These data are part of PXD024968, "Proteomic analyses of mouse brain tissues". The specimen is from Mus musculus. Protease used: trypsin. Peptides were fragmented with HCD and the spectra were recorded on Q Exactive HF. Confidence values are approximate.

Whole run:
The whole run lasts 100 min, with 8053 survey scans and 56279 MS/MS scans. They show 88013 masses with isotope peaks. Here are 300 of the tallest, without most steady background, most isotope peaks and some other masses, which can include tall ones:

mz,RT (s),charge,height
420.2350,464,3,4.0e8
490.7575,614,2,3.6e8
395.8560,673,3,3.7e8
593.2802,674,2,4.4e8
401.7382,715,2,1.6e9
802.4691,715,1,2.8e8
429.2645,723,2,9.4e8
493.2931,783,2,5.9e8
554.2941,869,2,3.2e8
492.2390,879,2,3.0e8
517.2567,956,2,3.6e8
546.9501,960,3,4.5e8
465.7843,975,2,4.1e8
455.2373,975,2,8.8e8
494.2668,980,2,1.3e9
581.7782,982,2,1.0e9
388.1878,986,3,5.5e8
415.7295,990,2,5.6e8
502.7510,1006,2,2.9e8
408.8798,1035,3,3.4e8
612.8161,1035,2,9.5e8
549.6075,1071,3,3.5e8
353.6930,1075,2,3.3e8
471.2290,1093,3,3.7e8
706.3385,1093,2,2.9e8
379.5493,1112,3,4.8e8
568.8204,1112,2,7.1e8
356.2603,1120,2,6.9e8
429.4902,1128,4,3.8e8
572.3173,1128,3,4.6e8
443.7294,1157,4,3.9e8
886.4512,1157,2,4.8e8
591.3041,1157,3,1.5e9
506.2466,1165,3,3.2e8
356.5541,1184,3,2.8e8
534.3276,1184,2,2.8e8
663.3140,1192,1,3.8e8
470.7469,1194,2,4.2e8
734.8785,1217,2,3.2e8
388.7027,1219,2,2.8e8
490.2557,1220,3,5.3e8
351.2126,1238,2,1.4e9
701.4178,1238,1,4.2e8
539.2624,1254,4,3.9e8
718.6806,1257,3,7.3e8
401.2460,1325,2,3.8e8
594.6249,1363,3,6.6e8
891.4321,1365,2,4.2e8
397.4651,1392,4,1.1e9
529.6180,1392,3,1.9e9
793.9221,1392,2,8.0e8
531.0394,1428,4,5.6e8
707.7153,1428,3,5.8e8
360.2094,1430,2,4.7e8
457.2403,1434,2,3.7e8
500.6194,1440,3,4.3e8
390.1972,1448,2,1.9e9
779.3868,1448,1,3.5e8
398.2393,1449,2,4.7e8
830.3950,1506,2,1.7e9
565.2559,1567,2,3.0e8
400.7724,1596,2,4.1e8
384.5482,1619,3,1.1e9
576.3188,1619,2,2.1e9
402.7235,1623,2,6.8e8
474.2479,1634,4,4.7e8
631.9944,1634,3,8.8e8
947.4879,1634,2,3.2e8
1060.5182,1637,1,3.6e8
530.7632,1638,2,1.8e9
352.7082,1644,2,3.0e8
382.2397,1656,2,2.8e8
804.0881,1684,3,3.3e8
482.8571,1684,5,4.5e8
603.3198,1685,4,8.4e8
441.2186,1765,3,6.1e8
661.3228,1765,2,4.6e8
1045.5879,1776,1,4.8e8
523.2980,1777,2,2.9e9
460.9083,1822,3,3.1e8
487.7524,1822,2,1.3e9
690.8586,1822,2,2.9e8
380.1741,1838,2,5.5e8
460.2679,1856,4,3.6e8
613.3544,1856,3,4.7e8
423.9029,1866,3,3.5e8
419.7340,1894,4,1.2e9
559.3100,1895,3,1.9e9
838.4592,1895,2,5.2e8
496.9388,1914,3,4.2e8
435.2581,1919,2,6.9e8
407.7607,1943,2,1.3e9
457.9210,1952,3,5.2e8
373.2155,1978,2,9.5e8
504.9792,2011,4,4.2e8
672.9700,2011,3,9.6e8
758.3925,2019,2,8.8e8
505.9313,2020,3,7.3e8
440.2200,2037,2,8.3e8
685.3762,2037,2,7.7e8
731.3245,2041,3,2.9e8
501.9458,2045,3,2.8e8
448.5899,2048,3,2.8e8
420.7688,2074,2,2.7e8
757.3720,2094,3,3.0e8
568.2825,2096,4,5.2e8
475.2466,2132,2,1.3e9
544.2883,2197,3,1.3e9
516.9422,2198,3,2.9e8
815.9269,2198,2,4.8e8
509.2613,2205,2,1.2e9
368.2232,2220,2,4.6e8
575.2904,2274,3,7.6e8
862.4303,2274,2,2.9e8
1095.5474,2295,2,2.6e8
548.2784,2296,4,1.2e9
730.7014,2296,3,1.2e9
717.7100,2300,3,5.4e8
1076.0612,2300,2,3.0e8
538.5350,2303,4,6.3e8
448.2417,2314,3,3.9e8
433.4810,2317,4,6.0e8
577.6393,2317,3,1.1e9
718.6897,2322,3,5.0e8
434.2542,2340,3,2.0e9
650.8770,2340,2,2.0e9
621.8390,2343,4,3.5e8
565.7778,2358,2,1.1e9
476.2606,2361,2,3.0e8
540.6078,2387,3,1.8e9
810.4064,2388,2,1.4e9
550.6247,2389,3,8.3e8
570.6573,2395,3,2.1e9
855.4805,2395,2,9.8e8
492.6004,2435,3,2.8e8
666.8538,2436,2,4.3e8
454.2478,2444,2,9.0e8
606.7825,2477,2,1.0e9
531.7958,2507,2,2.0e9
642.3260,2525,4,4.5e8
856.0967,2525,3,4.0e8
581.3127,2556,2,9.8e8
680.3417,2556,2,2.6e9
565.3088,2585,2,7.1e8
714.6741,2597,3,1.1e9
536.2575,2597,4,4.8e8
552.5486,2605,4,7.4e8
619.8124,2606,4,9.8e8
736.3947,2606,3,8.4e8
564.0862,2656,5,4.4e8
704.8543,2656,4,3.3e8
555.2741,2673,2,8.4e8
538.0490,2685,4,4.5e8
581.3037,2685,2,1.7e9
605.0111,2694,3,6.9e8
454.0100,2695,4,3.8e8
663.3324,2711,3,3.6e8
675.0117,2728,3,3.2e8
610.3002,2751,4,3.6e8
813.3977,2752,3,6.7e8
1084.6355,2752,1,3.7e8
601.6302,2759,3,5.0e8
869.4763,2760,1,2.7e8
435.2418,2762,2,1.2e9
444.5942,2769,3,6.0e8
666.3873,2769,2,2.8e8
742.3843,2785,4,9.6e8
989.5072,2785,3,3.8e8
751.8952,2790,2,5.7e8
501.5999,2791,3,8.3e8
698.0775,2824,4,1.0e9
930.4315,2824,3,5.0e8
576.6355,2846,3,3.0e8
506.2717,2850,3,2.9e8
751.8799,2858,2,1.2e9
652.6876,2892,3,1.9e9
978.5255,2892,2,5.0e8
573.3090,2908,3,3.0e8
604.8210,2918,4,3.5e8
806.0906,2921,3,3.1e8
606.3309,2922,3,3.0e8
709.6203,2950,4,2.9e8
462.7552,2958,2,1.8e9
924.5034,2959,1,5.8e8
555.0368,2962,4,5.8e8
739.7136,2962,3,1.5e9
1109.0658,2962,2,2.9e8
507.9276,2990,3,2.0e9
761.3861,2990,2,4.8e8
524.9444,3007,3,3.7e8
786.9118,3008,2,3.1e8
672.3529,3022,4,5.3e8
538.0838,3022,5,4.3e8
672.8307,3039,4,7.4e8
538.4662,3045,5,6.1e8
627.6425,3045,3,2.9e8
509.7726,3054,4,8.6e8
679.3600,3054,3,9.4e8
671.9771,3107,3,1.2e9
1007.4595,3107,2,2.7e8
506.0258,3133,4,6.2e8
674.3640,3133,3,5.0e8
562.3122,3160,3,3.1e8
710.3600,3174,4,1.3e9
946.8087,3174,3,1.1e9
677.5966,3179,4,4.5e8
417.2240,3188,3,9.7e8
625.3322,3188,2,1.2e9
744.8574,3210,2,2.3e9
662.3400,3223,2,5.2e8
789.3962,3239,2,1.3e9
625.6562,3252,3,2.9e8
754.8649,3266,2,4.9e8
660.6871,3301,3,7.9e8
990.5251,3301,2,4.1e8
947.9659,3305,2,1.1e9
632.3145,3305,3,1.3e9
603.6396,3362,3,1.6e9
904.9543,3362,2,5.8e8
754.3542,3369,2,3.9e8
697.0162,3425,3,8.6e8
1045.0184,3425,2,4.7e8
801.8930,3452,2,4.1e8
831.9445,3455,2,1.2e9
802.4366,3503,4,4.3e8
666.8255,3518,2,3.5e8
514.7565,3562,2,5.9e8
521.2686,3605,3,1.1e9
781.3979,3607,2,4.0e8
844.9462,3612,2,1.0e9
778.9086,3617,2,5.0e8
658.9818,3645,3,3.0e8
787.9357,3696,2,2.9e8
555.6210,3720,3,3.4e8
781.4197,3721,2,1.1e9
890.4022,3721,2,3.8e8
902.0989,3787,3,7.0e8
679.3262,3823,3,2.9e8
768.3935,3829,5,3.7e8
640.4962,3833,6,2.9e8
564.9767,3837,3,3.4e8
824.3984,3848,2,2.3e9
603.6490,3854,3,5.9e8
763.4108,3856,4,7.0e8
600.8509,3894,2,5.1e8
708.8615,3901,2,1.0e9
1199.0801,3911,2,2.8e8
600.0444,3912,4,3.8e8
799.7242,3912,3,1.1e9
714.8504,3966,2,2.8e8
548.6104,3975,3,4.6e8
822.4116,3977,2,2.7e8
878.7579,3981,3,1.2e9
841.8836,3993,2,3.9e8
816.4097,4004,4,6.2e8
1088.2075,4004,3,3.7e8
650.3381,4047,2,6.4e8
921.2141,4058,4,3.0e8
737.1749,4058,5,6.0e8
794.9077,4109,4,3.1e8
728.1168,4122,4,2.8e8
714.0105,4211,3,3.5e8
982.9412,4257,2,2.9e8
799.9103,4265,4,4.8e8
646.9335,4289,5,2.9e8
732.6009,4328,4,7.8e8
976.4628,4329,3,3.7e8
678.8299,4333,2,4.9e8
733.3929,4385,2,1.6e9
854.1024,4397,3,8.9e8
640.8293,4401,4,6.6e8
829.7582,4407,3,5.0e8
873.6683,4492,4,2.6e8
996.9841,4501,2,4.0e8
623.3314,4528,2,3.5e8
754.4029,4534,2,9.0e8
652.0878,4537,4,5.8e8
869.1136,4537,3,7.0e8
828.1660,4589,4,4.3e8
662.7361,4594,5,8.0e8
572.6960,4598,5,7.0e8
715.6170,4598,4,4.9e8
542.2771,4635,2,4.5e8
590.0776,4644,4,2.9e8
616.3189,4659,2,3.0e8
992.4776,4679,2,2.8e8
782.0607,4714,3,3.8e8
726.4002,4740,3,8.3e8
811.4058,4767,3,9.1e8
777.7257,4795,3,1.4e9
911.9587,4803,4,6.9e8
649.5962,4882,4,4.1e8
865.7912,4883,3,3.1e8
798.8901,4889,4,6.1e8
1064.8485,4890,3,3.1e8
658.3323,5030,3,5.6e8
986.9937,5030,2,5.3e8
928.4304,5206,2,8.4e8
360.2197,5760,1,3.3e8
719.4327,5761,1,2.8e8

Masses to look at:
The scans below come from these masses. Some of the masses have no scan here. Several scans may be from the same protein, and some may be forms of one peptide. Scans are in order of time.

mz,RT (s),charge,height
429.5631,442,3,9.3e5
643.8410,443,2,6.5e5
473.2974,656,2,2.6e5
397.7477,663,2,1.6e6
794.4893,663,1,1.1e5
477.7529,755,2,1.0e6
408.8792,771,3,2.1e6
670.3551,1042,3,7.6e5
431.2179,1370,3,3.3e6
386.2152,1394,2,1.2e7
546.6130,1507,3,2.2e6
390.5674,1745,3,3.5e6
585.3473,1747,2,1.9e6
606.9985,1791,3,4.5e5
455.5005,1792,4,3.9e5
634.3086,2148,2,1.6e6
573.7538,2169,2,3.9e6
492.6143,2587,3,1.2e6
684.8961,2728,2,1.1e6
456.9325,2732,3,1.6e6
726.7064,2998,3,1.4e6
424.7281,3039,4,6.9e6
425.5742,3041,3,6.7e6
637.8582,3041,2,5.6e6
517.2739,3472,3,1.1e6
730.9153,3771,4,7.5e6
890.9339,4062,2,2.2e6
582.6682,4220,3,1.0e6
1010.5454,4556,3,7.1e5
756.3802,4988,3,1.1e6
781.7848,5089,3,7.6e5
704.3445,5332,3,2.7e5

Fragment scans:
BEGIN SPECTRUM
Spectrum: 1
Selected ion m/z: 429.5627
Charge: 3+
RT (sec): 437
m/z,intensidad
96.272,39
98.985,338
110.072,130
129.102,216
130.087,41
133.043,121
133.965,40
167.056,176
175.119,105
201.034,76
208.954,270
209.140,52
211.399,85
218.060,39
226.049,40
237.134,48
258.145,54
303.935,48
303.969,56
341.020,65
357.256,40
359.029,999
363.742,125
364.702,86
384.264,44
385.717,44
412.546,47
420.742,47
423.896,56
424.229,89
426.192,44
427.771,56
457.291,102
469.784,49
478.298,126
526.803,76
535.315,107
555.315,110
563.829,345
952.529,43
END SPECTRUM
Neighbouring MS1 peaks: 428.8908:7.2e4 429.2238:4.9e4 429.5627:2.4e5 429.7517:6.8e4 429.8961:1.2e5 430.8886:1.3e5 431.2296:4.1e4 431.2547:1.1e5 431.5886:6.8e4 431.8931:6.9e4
Annotated peaks: 133.043: a1 | 175.119: y1 | 218.060: b2 | 363.742: y6++ | 427.771: y7++ | 457.291: y4 | 469.784: y8-NH3++ | 478.298: y8++ | 526.803: y9-NH3++ | 535.315: y9++ | 555.315: y10-NH3++ | 563.829: y10++
Candidate: C(cam)GNTQLRPGKR 99%

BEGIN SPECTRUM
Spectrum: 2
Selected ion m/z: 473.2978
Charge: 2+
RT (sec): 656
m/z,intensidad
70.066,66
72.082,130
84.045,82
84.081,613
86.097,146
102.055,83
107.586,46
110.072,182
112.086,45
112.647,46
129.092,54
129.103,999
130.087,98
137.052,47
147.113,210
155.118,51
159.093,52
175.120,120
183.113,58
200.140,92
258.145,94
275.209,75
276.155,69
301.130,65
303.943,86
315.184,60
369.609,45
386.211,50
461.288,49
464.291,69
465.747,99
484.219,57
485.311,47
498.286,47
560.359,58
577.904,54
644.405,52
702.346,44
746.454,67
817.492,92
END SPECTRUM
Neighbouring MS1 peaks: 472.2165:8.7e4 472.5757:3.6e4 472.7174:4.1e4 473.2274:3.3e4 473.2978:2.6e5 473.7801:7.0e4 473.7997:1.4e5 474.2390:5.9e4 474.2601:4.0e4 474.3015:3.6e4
Annotated peaks: 72.082: immonium V | 84.081: immonium K-NH3 | 129.103: y1-H2O | 130.087: y1-NH3 | 147.113: y1 | 159.093: immonium W | 183.113: b2-NH3 | 200.140: b2 | 258.145: ASV internal | 275.209: y2 | 461.288: y3 | 464.291: p-H2O++ | 485.311: b5 | 560.359: y4 | 746.454: y6 | 817.492: y7
Candidate: KASVVWKK 99%

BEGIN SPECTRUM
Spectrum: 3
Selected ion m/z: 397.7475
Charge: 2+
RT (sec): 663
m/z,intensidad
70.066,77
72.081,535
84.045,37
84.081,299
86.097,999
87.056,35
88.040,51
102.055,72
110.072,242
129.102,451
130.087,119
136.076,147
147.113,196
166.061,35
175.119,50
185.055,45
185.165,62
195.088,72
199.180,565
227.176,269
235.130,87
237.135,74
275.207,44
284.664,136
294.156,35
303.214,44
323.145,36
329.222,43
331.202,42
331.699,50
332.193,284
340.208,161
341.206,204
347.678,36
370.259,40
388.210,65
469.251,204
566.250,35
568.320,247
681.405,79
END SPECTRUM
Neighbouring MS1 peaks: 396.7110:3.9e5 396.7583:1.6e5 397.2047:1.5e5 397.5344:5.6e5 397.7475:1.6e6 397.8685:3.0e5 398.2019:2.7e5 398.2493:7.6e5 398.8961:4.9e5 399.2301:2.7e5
Annotated peaks: 72.081: immonium V | 84.045: immonium Q-NH3 | 84.081: immonium K-NH3 | 86.097: immonium L/I | 110.072: immonium H | 129.102: y1-H2O | 130.087: y1-NH3 | 147.113: y1 | 195.088: HG internal | 199.180: a2 | 227.176: b2 | 235.130: y4++ | 237.135: VH internal | 284.664: y5++ | 294.156: VHG internal | 323.145: HGQ internal | 332.193: y3 | 341.206: y6++ | 469.251: y4 | 568.320: y5 | 681.405: y6
Candidate: LLVHGQK 99%

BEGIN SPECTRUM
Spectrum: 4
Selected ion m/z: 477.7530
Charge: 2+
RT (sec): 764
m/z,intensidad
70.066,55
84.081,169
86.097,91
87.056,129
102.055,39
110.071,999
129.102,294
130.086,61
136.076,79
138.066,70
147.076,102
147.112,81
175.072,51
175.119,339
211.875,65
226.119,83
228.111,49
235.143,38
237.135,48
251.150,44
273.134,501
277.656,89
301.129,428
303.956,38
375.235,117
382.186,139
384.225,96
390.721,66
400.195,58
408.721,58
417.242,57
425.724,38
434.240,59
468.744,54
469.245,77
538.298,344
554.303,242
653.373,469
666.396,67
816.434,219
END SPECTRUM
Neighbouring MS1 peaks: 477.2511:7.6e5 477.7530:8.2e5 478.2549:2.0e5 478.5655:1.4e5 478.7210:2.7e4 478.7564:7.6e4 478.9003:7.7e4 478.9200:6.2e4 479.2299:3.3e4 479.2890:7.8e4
Annotated peaks: 84.081: immonium K-NH3 | 86.097: immonium L/I | 87.056: immonium N | 136.076: immonium Y | 147.076: a2 | 175.072: b2 | 175.119: y1 | 375.235: y3 | 382.186: b7-NH3++ | 390.721: y6++ | 425.724: y7-NH3++ | 434.240: y7++ | 468.744: p-H2O++ | 469.245: p-NH3++ | 538.298: y4 | 666.396: y5
Candidate: SSNKYSLR 98%
Looks chimeric with: HYVHLER/2 at m/z 477.25, with 301.129: b2 | 400.195: b3 | 554.303: y4 | 653.373: y5 | 816.434: y6

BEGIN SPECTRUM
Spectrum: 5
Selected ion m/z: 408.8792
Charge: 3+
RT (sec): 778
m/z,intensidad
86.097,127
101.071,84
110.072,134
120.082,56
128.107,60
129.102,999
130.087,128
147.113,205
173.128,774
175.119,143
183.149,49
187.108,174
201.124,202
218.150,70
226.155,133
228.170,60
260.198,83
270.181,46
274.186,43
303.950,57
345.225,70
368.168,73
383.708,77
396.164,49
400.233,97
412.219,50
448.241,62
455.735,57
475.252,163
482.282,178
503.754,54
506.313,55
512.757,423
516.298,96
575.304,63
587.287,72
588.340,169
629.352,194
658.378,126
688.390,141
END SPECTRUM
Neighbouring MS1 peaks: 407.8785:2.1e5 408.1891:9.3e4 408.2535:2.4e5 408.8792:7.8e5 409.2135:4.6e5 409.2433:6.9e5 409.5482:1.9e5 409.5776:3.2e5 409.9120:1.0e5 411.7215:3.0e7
Annotated peaks: 110.072: immonium H | 120.082: immonium F | 173.128: a2 | 175.119: y1 | 201.124: b2 | 274.186: y2 | 345.225: y3 | 383.708: y6++ | 412.219: y7++ | 455.735: y8++ | 482.282: y4 | 503.754: y10-H2O++ | 512.757: y10++ | 629.352: y5
Candidate: TVGGSGHFHAVR 99%

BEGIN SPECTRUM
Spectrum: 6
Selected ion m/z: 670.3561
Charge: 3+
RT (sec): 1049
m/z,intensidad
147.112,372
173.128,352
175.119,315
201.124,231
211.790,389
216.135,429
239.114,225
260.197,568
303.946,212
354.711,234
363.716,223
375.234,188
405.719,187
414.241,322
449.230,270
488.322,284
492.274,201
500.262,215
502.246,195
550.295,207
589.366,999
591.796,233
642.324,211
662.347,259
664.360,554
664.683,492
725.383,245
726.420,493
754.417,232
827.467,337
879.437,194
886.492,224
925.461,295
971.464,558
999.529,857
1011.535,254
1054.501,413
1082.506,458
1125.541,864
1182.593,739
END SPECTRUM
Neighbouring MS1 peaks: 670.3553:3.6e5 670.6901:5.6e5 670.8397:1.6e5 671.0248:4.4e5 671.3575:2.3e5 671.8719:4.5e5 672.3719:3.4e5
Annotated peaks: 173.128: SL-CO internal | 175.119: y1 | 201.124: SL internal | 216.135: b2 | 239.114: TH internal | 354.711: y6-H2O++ | 363.716: y6++ | 375.234: y3 | 405.719: b7++ | 414.241: y7++ | 449.230: b8++ | 488.322: y4 | 492.274: b4-NH3 | 500.262: y9++ | 589.366: y5 | 591.796: b11++ | 642.324: b12++ | 664.360: p-H2O+++ | 664.683: p-NH3+++ | 726.420: y6 | 827.467: y7 | 879.437: b8-H2O | 925.461: y8-NH3 | 999.529: y9 | 1182.593: b11
Candidate: SKRHEATSLGDTHTLTVR 99%

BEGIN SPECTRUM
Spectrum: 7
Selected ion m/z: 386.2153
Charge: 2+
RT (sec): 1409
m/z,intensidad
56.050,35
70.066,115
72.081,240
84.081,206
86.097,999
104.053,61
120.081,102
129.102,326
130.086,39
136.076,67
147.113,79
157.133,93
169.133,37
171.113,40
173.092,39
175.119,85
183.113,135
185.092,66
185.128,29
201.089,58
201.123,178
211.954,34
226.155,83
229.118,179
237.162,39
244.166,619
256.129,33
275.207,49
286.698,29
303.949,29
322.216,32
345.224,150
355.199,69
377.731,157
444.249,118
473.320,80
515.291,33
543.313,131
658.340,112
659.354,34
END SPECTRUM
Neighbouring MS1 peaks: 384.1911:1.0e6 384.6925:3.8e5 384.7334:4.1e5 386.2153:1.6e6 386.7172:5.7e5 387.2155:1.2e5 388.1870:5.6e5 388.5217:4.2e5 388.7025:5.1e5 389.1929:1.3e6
Annotated peaks: 70.066: immonium P | 72.081: immonium V | 84.081: immonium K-NH3 | 86.097: immonium L/I | 129.102: y1-H2O | 130.086: y1-NH3 | 147.113: y1 | 171.113: VA internal | 173.092: AE-CO internal | 201.089: AE internal | 201.123: a2 | 226.155: y2-H2O | 229.118: b2 | 244.166: y2 | 355.199: y3-H2O | 444.249: y4 | 543.313: y5 | 658.340: y6
Candidate: LDVAEPK 99%

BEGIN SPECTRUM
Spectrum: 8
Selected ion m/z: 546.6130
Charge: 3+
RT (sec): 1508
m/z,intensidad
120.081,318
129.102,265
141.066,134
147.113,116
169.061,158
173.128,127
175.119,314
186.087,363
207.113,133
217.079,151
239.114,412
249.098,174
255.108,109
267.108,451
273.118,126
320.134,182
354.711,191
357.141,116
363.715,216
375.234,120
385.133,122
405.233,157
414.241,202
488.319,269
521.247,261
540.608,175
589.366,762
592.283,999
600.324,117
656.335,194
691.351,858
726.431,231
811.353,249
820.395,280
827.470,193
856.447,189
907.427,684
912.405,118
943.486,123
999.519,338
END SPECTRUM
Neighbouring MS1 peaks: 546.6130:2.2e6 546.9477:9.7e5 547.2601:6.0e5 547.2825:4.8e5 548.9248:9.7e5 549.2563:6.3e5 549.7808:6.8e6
Relative to scan 6, the neutral mass is about 371.23 Da lighter. Recurring here: scan 6's y3, y4, y5, y6, y6++, y7, y7++ and y9. Moved by the same mass: that scan's b11 to 811.353 (b8 here).
Annotated peaks: 175.119: y1 | 239.114: a2 | 249.098: b2-H2O | 267.108: b2 | 320.134: b3-H2O | 354.711: y6-H2O++ | 363.715: y6++ | 375.234: y3 | 405.233: y7-H2O++ | 414.241: y7++ | 488.319: y4 | 540.608: p-H2O+++ | 589.366: y5 | 600.324: y11++ | 726.431: y6 | 811.353: b8 | 827.470: y7 | 912.405: b9 | 999.519: y9
Candidate: HEATSLGDTHTLTVR 99%

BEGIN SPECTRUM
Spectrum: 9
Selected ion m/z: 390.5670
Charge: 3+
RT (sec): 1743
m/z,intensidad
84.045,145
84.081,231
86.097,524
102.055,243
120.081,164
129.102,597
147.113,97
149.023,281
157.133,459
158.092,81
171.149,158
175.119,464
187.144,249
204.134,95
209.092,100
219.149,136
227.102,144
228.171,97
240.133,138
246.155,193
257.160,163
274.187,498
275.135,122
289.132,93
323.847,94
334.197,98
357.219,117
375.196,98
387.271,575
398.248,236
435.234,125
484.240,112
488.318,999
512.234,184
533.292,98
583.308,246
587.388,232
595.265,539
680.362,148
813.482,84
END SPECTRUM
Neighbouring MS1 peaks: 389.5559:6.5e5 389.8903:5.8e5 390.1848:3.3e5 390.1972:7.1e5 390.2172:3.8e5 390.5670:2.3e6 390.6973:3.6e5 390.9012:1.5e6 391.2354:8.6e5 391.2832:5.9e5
Annotated peaks: 84.045: immonium E-H2O | 84.081: immonium K-NH3 | 86.097: immonium L/I | 102.055: immonium E | 158.092: y1-NH3 | 175.119: y1 | 209.092: EP-H2O internal | 227.102: EP internal | 228.171: b2 | 257.160: y2-NH3 | 274.187: y2 | 387.271: y3 | 484.240: KEPE internal | 488.318: y4 | 583.308: b5 | 587.388: y5 | 813.482: y7
Candidate: VKEPEVTIVR 98%

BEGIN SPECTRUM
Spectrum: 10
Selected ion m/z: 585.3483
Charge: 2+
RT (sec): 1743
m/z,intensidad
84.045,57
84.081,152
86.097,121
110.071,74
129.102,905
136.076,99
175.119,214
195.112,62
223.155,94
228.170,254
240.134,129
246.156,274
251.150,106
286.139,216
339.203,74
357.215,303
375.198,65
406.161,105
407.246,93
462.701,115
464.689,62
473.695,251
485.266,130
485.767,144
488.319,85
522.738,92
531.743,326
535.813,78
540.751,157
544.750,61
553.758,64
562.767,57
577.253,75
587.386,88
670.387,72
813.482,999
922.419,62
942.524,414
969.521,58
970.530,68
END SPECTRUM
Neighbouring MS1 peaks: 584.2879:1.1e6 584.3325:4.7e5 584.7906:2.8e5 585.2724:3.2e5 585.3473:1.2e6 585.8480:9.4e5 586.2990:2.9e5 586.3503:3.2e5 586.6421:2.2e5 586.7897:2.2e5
The same neutral mass as scan 9, in a different charge state and at about the same time. Shared peaks include scan 9's b2, y1, y4, y5 and y7.
Annotated peaks: 84.045: immonium E-H2O | 84.081: immonium K-NH3 | 86.097: immonium L/I | 175.119: y1 | 228.170: b2 | 339.203: b3-H2O | 357.215: b3 | 407.246: y7++ | 488.319: y4 | 535.813: y9++ | 587.386: y5 | 813.482: y7 | 942.524: y8
Candidate: VKEPEVTIVR 99%

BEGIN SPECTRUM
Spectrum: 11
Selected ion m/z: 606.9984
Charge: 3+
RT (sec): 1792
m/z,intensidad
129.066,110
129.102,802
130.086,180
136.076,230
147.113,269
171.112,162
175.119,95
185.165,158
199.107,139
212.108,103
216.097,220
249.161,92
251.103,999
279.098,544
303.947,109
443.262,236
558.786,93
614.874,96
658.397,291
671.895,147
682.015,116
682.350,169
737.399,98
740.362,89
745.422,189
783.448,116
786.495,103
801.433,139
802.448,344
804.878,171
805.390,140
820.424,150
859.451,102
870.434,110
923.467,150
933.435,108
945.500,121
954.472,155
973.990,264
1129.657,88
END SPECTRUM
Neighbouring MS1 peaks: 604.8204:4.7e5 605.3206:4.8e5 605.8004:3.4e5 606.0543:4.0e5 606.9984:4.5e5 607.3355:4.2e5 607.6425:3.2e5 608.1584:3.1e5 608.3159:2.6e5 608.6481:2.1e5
Annotated peaks: 129.102: y1-H2O | 130.086: y1-NH3 | 147.113: y1 | 216.097: b2 | 614.874: y11++ | 658.397: y6 | 671.895: y12++ | 745.422: y13++ | 786.495: y7 | 802.448: y14++ | 1129.657: y10
Candidate: TNNFNVETLKGQAVRK 99%

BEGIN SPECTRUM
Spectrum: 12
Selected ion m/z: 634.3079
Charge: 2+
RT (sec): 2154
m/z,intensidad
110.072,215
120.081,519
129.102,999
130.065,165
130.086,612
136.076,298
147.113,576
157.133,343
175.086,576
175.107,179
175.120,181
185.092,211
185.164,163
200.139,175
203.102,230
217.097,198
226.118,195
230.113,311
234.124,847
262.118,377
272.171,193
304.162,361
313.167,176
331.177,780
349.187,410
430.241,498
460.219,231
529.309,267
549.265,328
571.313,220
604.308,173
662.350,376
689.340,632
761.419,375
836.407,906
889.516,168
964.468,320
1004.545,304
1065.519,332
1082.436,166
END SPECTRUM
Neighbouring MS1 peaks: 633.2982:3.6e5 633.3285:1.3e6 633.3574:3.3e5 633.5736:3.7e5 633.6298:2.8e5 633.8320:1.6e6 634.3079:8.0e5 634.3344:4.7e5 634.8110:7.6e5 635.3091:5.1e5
Annotated peaks: 120.081: immonium F | 175.107: a2 | 175.120: y1 | 185.092: b2-H2O | 203.102: b2 | 272.171: y2 | 430.241: y4 | 529.309: y5 | 689.340: y6 | 836.407: y7 | 964.468: y8 | 1065.519: y9
Candidate: TTTQFC(cam)VSAPR 99%

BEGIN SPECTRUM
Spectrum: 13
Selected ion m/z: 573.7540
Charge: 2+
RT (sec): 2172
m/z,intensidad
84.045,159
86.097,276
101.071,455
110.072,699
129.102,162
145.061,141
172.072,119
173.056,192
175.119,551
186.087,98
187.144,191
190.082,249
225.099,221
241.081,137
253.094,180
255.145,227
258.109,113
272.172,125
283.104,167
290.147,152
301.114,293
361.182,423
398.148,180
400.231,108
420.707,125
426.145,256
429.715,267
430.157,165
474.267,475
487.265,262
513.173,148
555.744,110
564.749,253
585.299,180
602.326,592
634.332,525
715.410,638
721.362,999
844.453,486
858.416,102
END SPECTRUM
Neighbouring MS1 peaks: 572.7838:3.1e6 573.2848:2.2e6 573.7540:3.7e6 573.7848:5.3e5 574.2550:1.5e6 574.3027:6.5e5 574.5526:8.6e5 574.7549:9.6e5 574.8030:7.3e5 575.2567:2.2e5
Annotated peaks: 110.072: immonium H | 145.061: SG internal | 175.119: y1 | 225.099: HS internal | 253.094: DH internal | 255.145: y2-NH3 | 272.172: y2 | 361.182: y7++ | 398.148: a3 | 400.231: y4 | 420.707: y8-H2O++ | 426.145: b3 | 429.715: y8++ | 487.265: y5 | 513.173: b4 | 564.749: p-H2O++ | 634.332: y6 | 721.362: y7 | 858.416: y8
Candidate: (ac)-MDHSFSGAPR 99%
Looks chimeric with: DGQELQIADR/2 at m/z 572.78, with 173.056: b2 | 290.147: y2 | 301.114: b3 | 430.157: b4 | 474.267: y4 | 602.326: y5 | 715.410: y6 | 844.453: y7

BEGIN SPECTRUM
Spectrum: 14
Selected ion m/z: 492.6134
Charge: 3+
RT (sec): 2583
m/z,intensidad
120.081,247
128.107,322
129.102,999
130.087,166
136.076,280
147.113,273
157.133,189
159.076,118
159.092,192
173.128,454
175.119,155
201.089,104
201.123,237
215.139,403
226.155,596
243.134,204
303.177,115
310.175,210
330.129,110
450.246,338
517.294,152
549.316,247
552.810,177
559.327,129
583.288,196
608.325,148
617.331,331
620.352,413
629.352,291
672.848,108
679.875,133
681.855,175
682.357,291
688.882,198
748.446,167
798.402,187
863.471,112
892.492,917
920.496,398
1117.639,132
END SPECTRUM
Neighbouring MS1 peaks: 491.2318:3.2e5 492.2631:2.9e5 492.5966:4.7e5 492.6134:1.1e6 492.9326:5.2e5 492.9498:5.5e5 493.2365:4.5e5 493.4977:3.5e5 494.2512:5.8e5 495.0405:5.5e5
Annotated peaks: 129.102: y1-H2O | 130.087: y1-NH3 | 136.076: immonium Y | 147.113: y1 | 159.092: immonium W | 173.128: a2 | 201.123: b2 | 310.175: y2 | 559.327: y9++ | 583.288: y4 | 629.352: y11-H2O++ | 679.875: y12-H2O++ | 682.357: y5 | 688.882: y12++ | 892.492: y7 | 1117.639: y9
Candidate: VTGTPKPIVSWYK 99%
Looks chimeric with: IEEALGDKAVFAGR/3 at m/z 492.60, with 175.119: y1 | 243.134: b2 | 303.177: y3 | 450.246: y4 | 549.316: y5 | 620.352: y6 | 748.446: y7 | 863.471: y8 | 920.496: y9

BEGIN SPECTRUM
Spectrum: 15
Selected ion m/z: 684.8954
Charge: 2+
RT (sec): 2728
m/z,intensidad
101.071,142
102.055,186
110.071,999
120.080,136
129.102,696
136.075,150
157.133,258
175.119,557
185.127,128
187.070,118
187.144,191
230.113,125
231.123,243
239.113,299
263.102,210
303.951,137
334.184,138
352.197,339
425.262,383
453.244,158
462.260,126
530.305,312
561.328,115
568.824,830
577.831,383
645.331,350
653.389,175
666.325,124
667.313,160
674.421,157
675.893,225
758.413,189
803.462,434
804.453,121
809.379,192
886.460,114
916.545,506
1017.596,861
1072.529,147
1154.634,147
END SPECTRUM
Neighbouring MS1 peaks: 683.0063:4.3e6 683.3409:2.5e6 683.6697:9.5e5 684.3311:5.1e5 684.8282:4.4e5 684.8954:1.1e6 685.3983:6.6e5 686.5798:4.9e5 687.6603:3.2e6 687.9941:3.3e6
Annotated peaks: 102.055: immonium E | 110.071: immonium H | 175.119: y1 | 187.144: a2 | 239.113: HT internal | 334.184: b3-H2O | 352.197: b3 | 453.244: b4 | 462.260: y4 | 561.328: y5 | 568.824: y10-H2O++ | 577.831: y10++ | 674.421: y6 | 675.893: p-H2O++ | 803.462: y7 | 916.545: y8 | 1017.596: y9 | 1154.634: y10
Candidate: TLHTLEIVSVTR 99%

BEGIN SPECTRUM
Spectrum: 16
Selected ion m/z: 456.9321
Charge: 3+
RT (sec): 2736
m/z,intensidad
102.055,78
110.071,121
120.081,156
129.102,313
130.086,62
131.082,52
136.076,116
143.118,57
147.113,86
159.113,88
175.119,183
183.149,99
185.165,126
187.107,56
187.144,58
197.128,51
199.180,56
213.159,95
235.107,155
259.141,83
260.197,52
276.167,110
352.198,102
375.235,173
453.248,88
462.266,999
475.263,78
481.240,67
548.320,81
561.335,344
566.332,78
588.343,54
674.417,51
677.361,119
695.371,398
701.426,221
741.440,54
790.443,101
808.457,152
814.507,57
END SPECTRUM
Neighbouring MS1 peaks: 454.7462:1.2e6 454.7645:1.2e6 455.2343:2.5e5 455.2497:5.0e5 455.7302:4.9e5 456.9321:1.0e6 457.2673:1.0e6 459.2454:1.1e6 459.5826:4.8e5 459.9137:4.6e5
Same neutral mass as scan 15, in a different charge state and at about the same time. Recurring here: that scan's b3, b4, y1, y4, y5 and y6.
Annotated peaks: 102.055: immonium E | 110.071: immonium H | 159.113: VS-CO internal | 175.119: y1 | 185.165: IV-CO internal | 187.107: VS internal | 187.144: a2 | 197.128: b2-H2O | 213.159: IV internal | 259.141: y2-NH3 | 276.167: y2 | 352.198: b3 | 375.235: y3 | 453.248: b4 | 462.266: y4 | 481.240: HTLE internal | 548.320: b5-H2O | 561.335: y5 | 566.332: b5 | 674.417: y6 | 677.361: b6-H2O | 695.371: b6 | 790.443: b7-H2O | 808.457: b7
Candidate: TLHTLEIVSVTR 99%

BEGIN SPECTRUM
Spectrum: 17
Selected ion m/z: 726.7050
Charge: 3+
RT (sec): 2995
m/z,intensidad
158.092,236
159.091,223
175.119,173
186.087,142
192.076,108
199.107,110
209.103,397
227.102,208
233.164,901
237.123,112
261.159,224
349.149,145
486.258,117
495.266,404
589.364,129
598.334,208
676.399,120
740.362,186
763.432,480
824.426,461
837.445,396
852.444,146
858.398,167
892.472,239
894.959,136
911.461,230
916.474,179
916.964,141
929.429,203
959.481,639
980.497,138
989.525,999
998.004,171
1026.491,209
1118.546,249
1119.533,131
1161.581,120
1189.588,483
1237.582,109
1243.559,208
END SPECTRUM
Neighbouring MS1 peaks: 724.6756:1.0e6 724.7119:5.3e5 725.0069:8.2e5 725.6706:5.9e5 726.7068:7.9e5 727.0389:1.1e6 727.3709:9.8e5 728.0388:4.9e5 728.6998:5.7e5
Annotated peaks: 158.092: y1-NH3 | 175.119: y1 | 199.107: PE-CO internal | 227.102: PE internal | 233.164: a2 | 261.159: b2 | 589.364: y5 | 676.399: y6 | 763.432: y7 | 837.445: y15++ | 892.472: y8 | 894.959: y16++ | 959.481: y17++ | 989.525: y9 | 1118.546: b9 | 1189.588: b10
Candidate: FIEDLRSQEAPESSTVTLR 98%

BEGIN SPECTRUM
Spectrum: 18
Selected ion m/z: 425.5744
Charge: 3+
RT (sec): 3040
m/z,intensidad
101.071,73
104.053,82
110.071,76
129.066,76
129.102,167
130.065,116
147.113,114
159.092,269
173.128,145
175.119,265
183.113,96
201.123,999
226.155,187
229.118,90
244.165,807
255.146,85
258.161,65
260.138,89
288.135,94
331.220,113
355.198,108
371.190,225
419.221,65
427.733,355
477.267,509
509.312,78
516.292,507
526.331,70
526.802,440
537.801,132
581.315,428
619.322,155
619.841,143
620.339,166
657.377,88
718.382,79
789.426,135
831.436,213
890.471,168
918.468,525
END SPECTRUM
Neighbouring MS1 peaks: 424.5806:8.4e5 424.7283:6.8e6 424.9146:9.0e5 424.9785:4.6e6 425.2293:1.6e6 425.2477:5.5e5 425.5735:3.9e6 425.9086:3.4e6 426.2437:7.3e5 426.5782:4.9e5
Annotated peaks: 129.102: y1-H2O | 147.113: y1 | 173.128: a2 | 183.113: b2-H2O | 201.123: b2 | 226.155: y2-H2O | 244.165: y2 | 355.198: y3-H2O | 537.801: y9++ | 581.315: y10++
Candidate: LSFRLDVAEPK 90%

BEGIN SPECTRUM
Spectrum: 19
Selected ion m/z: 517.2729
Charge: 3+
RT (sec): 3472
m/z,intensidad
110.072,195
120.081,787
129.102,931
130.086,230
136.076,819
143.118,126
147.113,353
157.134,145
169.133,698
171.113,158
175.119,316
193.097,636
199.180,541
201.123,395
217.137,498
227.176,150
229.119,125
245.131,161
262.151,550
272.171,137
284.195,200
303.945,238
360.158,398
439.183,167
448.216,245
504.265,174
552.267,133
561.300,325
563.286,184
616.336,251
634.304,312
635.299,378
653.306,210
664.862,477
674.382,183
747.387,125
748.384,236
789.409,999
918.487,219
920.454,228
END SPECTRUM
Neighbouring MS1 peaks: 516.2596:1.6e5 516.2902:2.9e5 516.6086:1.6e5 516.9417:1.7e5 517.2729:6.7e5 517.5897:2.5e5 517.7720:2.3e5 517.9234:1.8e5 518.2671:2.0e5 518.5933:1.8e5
Annotated peaks: -
Candidate: unidentified

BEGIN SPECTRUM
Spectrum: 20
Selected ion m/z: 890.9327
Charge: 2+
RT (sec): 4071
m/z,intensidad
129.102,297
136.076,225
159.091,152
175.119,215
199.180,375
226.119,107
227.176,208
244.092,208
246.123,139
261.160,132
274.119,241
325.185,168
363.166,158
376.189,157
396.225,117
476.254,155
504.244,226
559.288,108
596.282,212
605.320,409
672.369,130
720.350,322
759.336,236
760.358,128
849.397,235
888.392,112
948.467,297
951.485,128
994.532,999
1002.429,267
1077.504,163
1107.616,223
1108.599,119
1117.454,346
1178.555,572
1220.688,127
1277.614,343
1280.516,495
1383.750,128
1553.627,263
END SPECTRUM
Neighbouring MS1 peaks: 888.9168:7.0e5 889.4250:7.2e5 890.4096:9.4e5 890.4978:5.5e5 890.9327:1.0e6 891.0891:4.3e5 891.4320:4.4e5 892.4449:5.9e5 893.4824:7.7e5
Annotated peaks: -
Candidate: unidentified

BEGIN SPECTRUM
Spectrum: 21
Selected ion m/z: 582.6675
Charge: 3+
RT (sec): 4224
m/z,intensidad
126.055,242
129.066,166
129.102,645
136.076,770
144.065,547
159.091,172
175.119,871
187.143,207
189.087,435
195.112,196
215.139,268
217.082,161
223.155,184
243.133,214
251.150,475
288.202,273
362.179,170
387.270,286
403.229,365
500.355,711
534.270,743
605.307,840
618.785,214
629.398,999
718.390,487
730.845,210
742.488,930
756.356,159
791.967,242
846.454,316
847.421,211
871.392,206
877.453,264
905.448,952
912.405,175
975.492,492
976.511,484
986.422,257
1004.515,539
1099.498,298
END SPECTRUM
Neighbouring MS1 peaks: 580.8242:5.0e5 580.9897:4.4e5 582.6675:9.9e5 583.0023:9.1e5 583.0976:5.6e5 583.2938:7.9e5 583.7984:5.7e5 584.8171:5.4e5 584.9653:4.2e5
Annotated peaks: 129.066: GA internal | 136.076: immonium Y | 175.119: y1 | 215.139: LE-CO internal | 243.133: LE internal | 288.202: y2 | 387.270: y3 | 500.355: y4 | 629.398: y5 | 742.488: y6 | 791.967: y14++ | 877.453: a8 | 905.448: b8 | 1004.515: b9
Candidate: YSLRQEGAVLELVIR 99%

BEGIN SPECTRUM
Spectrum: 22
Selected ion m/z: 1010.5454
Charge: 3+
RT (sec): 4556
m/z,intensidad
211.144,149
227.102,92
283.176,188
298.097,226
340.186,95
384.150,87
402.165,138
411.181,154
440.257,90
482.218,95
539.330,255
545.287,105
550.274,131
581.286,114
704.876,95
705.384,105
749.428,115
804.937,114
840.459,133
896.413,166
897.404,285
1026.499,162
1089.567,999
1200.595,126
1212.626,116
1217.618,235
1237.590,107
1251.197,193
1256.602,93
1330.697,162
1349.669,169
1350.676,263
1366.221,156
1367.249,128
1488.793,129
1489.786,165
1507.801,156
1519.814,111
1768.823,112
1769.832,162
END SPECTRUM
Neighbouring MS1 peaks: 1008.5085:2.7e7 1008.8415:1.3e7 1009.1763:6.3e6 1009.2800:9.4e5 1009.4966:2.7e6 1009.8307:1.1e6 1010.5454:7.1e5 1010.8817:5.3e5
Annotated peaks: 298.097: b2 | 411.181: b3 | 482.218: b4 | 545.287: y10++ | 550.274: b10++ | 581.286: b5 | 704.876: b13-H2O++ | 705.384: b13-H2O++ isotope | 749.428: y7 | 804.937: b15-H2O++ | 840.459: b16-H2O++ | 1089.567: y10 | 1200.595: y11-NH3 | 1212.626: b11 | 1217.618: y11 | 1330.697: y12 | 1488.793: y14 | 1489.786: y14 isotope
Candidate: C(cam)HLAVQGPVHILTLSALQPQDSGLVAFR selected as M+2 90%

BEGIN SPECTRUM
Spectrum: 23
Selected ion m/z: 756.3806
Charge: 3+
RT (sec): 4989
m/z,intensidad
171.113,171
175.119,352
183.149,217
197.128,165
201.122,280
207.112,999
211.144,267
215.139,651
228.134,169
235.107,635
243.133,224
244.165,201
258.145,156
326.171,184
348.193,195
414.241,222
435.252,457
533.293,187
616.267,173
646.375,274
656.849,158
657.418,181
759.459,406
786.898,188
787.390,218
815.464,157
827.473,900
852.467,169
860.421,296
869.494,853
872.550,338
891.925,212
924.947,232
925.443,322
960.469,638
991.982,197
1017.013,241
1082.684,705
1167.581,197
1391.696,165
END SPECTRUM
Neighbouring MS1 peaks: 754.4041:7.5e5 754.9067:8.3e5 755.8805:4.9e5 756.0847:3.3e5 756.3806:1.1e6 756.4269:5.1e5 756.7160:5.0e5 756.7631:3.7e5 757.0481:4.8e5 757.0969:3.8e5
Annotated peaks: 175.119: y1 | 201.122: SL internal | 207.112: a2 | 228.134: LN internal | 235.107: b2 | 326.171: PDL internal | 348.193: b3 | 435.252: y7++ | 656.849: y11++ | 657.418: y5 | 786.898: y13++ | 852.467: y7-NH3 | 860.421: y14++ | 869.494: y7 | 924.947: y15++ | 925.443: y15++ isotope | 960.469: y16++ | 1017.013: y17++
Candidate: SFIAEFMESLQDPDLNVRR 90%
Looks chimeric with: ELTLM(ox)ALHM(ox)IPLILLTTSPK/3 at m/z 756.43, with 243.133: b2 | 244.165: y2 | 533.293: y5 | 646.375: y6 | 759.459: y7 | 872.550: y8 | 1082.684: y10

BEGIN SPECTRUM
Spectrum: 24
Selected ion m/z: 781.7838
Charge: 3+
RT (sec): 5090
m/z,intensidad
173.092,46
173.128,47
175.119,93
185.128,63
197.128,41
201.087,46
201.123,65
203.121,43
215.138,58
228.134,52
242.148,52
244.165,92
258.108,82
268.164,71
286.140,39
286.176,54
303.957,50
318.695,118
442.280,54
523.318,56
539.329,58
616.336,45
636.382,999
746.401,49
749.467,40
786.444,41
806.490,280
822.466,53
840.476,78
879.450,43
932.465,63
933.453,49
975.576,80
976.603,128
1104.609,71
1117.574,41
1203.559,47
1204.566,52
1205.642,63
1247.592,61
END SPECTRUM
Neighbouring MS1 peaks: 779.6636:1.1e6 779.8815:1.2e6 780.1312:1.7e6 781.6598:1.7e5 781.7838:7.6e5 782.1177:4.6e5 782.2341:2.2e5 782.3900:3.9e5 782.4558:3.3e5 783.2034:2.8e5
Annotated peaks: 173.092: AT internal | 175.119: y1 | 185.128: b2 | 197.128: TL-H2O internal | 215.138: TL internal | 228.134: GLG internal | 268.164: b3-H2O | 286.176: b3 | 318.695: y6++ | 442.280: y4 | 523.318: b6-H2O | 539.329: y5 | 636.382: y6 | 749.467: y7 | 806.490: y8 | 822.466: b9-H2O | 840.476: b9 | 976.603: y10
Candidate: LATLAALDALAQSQGLGLPPPAVR 90%

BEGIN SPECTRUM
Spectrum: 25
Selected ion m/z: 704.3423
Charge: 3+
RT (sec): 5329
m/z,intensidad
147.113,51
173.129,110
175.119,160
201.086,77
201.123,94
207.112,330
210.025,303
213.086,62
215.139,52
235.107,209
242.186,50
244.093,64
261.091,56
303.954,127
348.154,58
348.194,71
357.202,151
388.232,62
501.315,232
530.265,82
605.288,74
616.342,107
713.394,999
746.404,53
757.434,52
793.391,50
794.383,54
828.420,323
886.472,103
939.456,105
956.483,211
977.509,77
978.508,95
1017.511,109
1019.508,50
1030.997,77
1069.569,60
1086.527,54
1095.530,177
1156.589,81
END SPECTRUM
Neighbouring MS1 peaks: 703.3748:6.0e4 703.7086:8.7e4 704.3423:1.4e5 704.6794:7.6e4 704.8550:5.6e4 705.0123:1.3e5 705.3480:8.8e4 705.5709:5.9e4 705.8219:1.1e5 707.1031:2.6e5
Compared with scan 23, this peptide measures about 156.11 Da lighter. The peaks in common include scan 23's b2, b3 and y1. Shifted by that mass, divided by the ion's charge: that scan's y5 to 501.315 (y4 here), y7 to 713.394 (y6 here), y7++ to 357.202 (y6++ here).
Annotated peaks: 173.129: SL-CO internal | 175.119: y1 | 201.086: AE internal | 201.123: SL internal | 207.112: a2 | 213.086: DP internal | 235.107: b2 | 244.093: QD internal | 261.091: ME internal | 348.154: AEF internal | 348.194: b3 | 357.202: y6++ | 388.232: y3 | 501.315: y4 | 530.265: b5-H2O | 616.342: y5 | 713.394: y6 | 828.420: y7 | 939.456: y8-NH3 | 956.483: y8 | 1069.569: y9 | 1156.589: y10
Candidate: SFIAEFMESLQDPDLNVR 99%

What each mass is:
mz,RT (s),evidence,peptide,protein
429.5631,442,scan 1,C(cam)GNTQLRPGKR,Obscn
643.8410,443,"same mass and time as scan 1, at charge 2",C(cam)GNTQLRPGKR,Obscn
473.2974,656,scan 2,KASVVWKK,Obscn
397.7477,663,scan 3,LLVHGQK,Obscn
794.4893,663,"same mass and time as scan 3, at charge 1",LLVHGQK,Obscn
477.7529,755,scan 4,SSNKYSLR,Obscn
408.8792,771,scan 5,TVGGSGHFHAVR,Obscn
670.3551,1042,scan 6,SKRHEATSLGDTHTLTVR,Obscn
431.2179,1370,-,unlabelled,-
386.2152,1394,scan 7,LDVAEPK,Obscn
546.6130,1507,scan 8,HEATSLGDTHTLTVR,Obscn
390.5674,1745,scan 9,VKEPEVTIVR,Obscn
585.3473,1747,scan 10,VKEPEVTIVR,Obscn
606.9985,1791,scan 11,TNNFNVETLKGQAVRK,Gys1 (or a close relative)
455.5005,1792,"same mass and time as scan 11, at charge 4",TNNFNVETLKGQAVRK,Gys1 (or a close relative)
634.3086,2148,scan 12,TTTQFC(cam)VSAPR,Obscn
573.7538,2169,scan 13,(ac)-MDHSFSGAPR,Obscn
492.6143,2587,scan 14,VTGTPKPIVSWYK,Obscn
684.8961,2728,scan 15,TLHTLEIVSVTR,Obscn
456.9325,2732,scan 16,TLHTLEIVSVTR,Obscn
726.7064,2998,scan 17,FIEDLRSQEAPESSTVTLR,Obscn
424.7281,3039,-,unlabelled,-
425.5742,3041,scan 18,LSFRLDVAEPK,Obscn
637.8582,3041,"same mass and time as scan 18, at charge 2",LSFRLDVAEPK,Obscn
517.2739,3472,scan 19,unlabelled,-
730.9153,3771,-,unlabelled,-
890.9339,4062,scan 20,unlabelled,-
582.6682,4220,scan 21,YSLRQEGAVLELVIR,Obscn
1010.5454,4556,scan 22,C(cam)HLAVQGPVHILTLSALQPQDSGLVAFR selected as M+2,Obscn
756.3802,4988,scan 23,SFIAEFMESLQDPDLNVRR,Cand2
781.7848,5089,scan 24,LATLAALDALAQSQGLGLPPPAVR,Cand2
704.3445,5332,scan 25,SFIAEFMESLQDPDLNVR,Cand2

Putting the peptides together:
- Scans 1, 2, 3, 4, 5, 6, 7, 8, 9, 10, 12, 13, 14, 15, 16, 17, 18, 21 and 22: 17 peptides of Obscurin (Obscn, A2AAJ9). These scans cover residues 1-10, 497-507, 942-952, 2195-2212, 2276-2286, 2555-2582, 3208-3219, 3430-3436, 3658-3676, 4749-4767, 4773-4780, 5099-5108, 6263-6274 and 6986-6998 of its 8886 residues.
- Scans 23, 24 and 25: 3 peptides of Cullin-associated NEDD8-dissociated protein 2 (Cand2, Q6ZQ73). These scans cover residues 669-692 and 1010-1028 of its 1235 residues.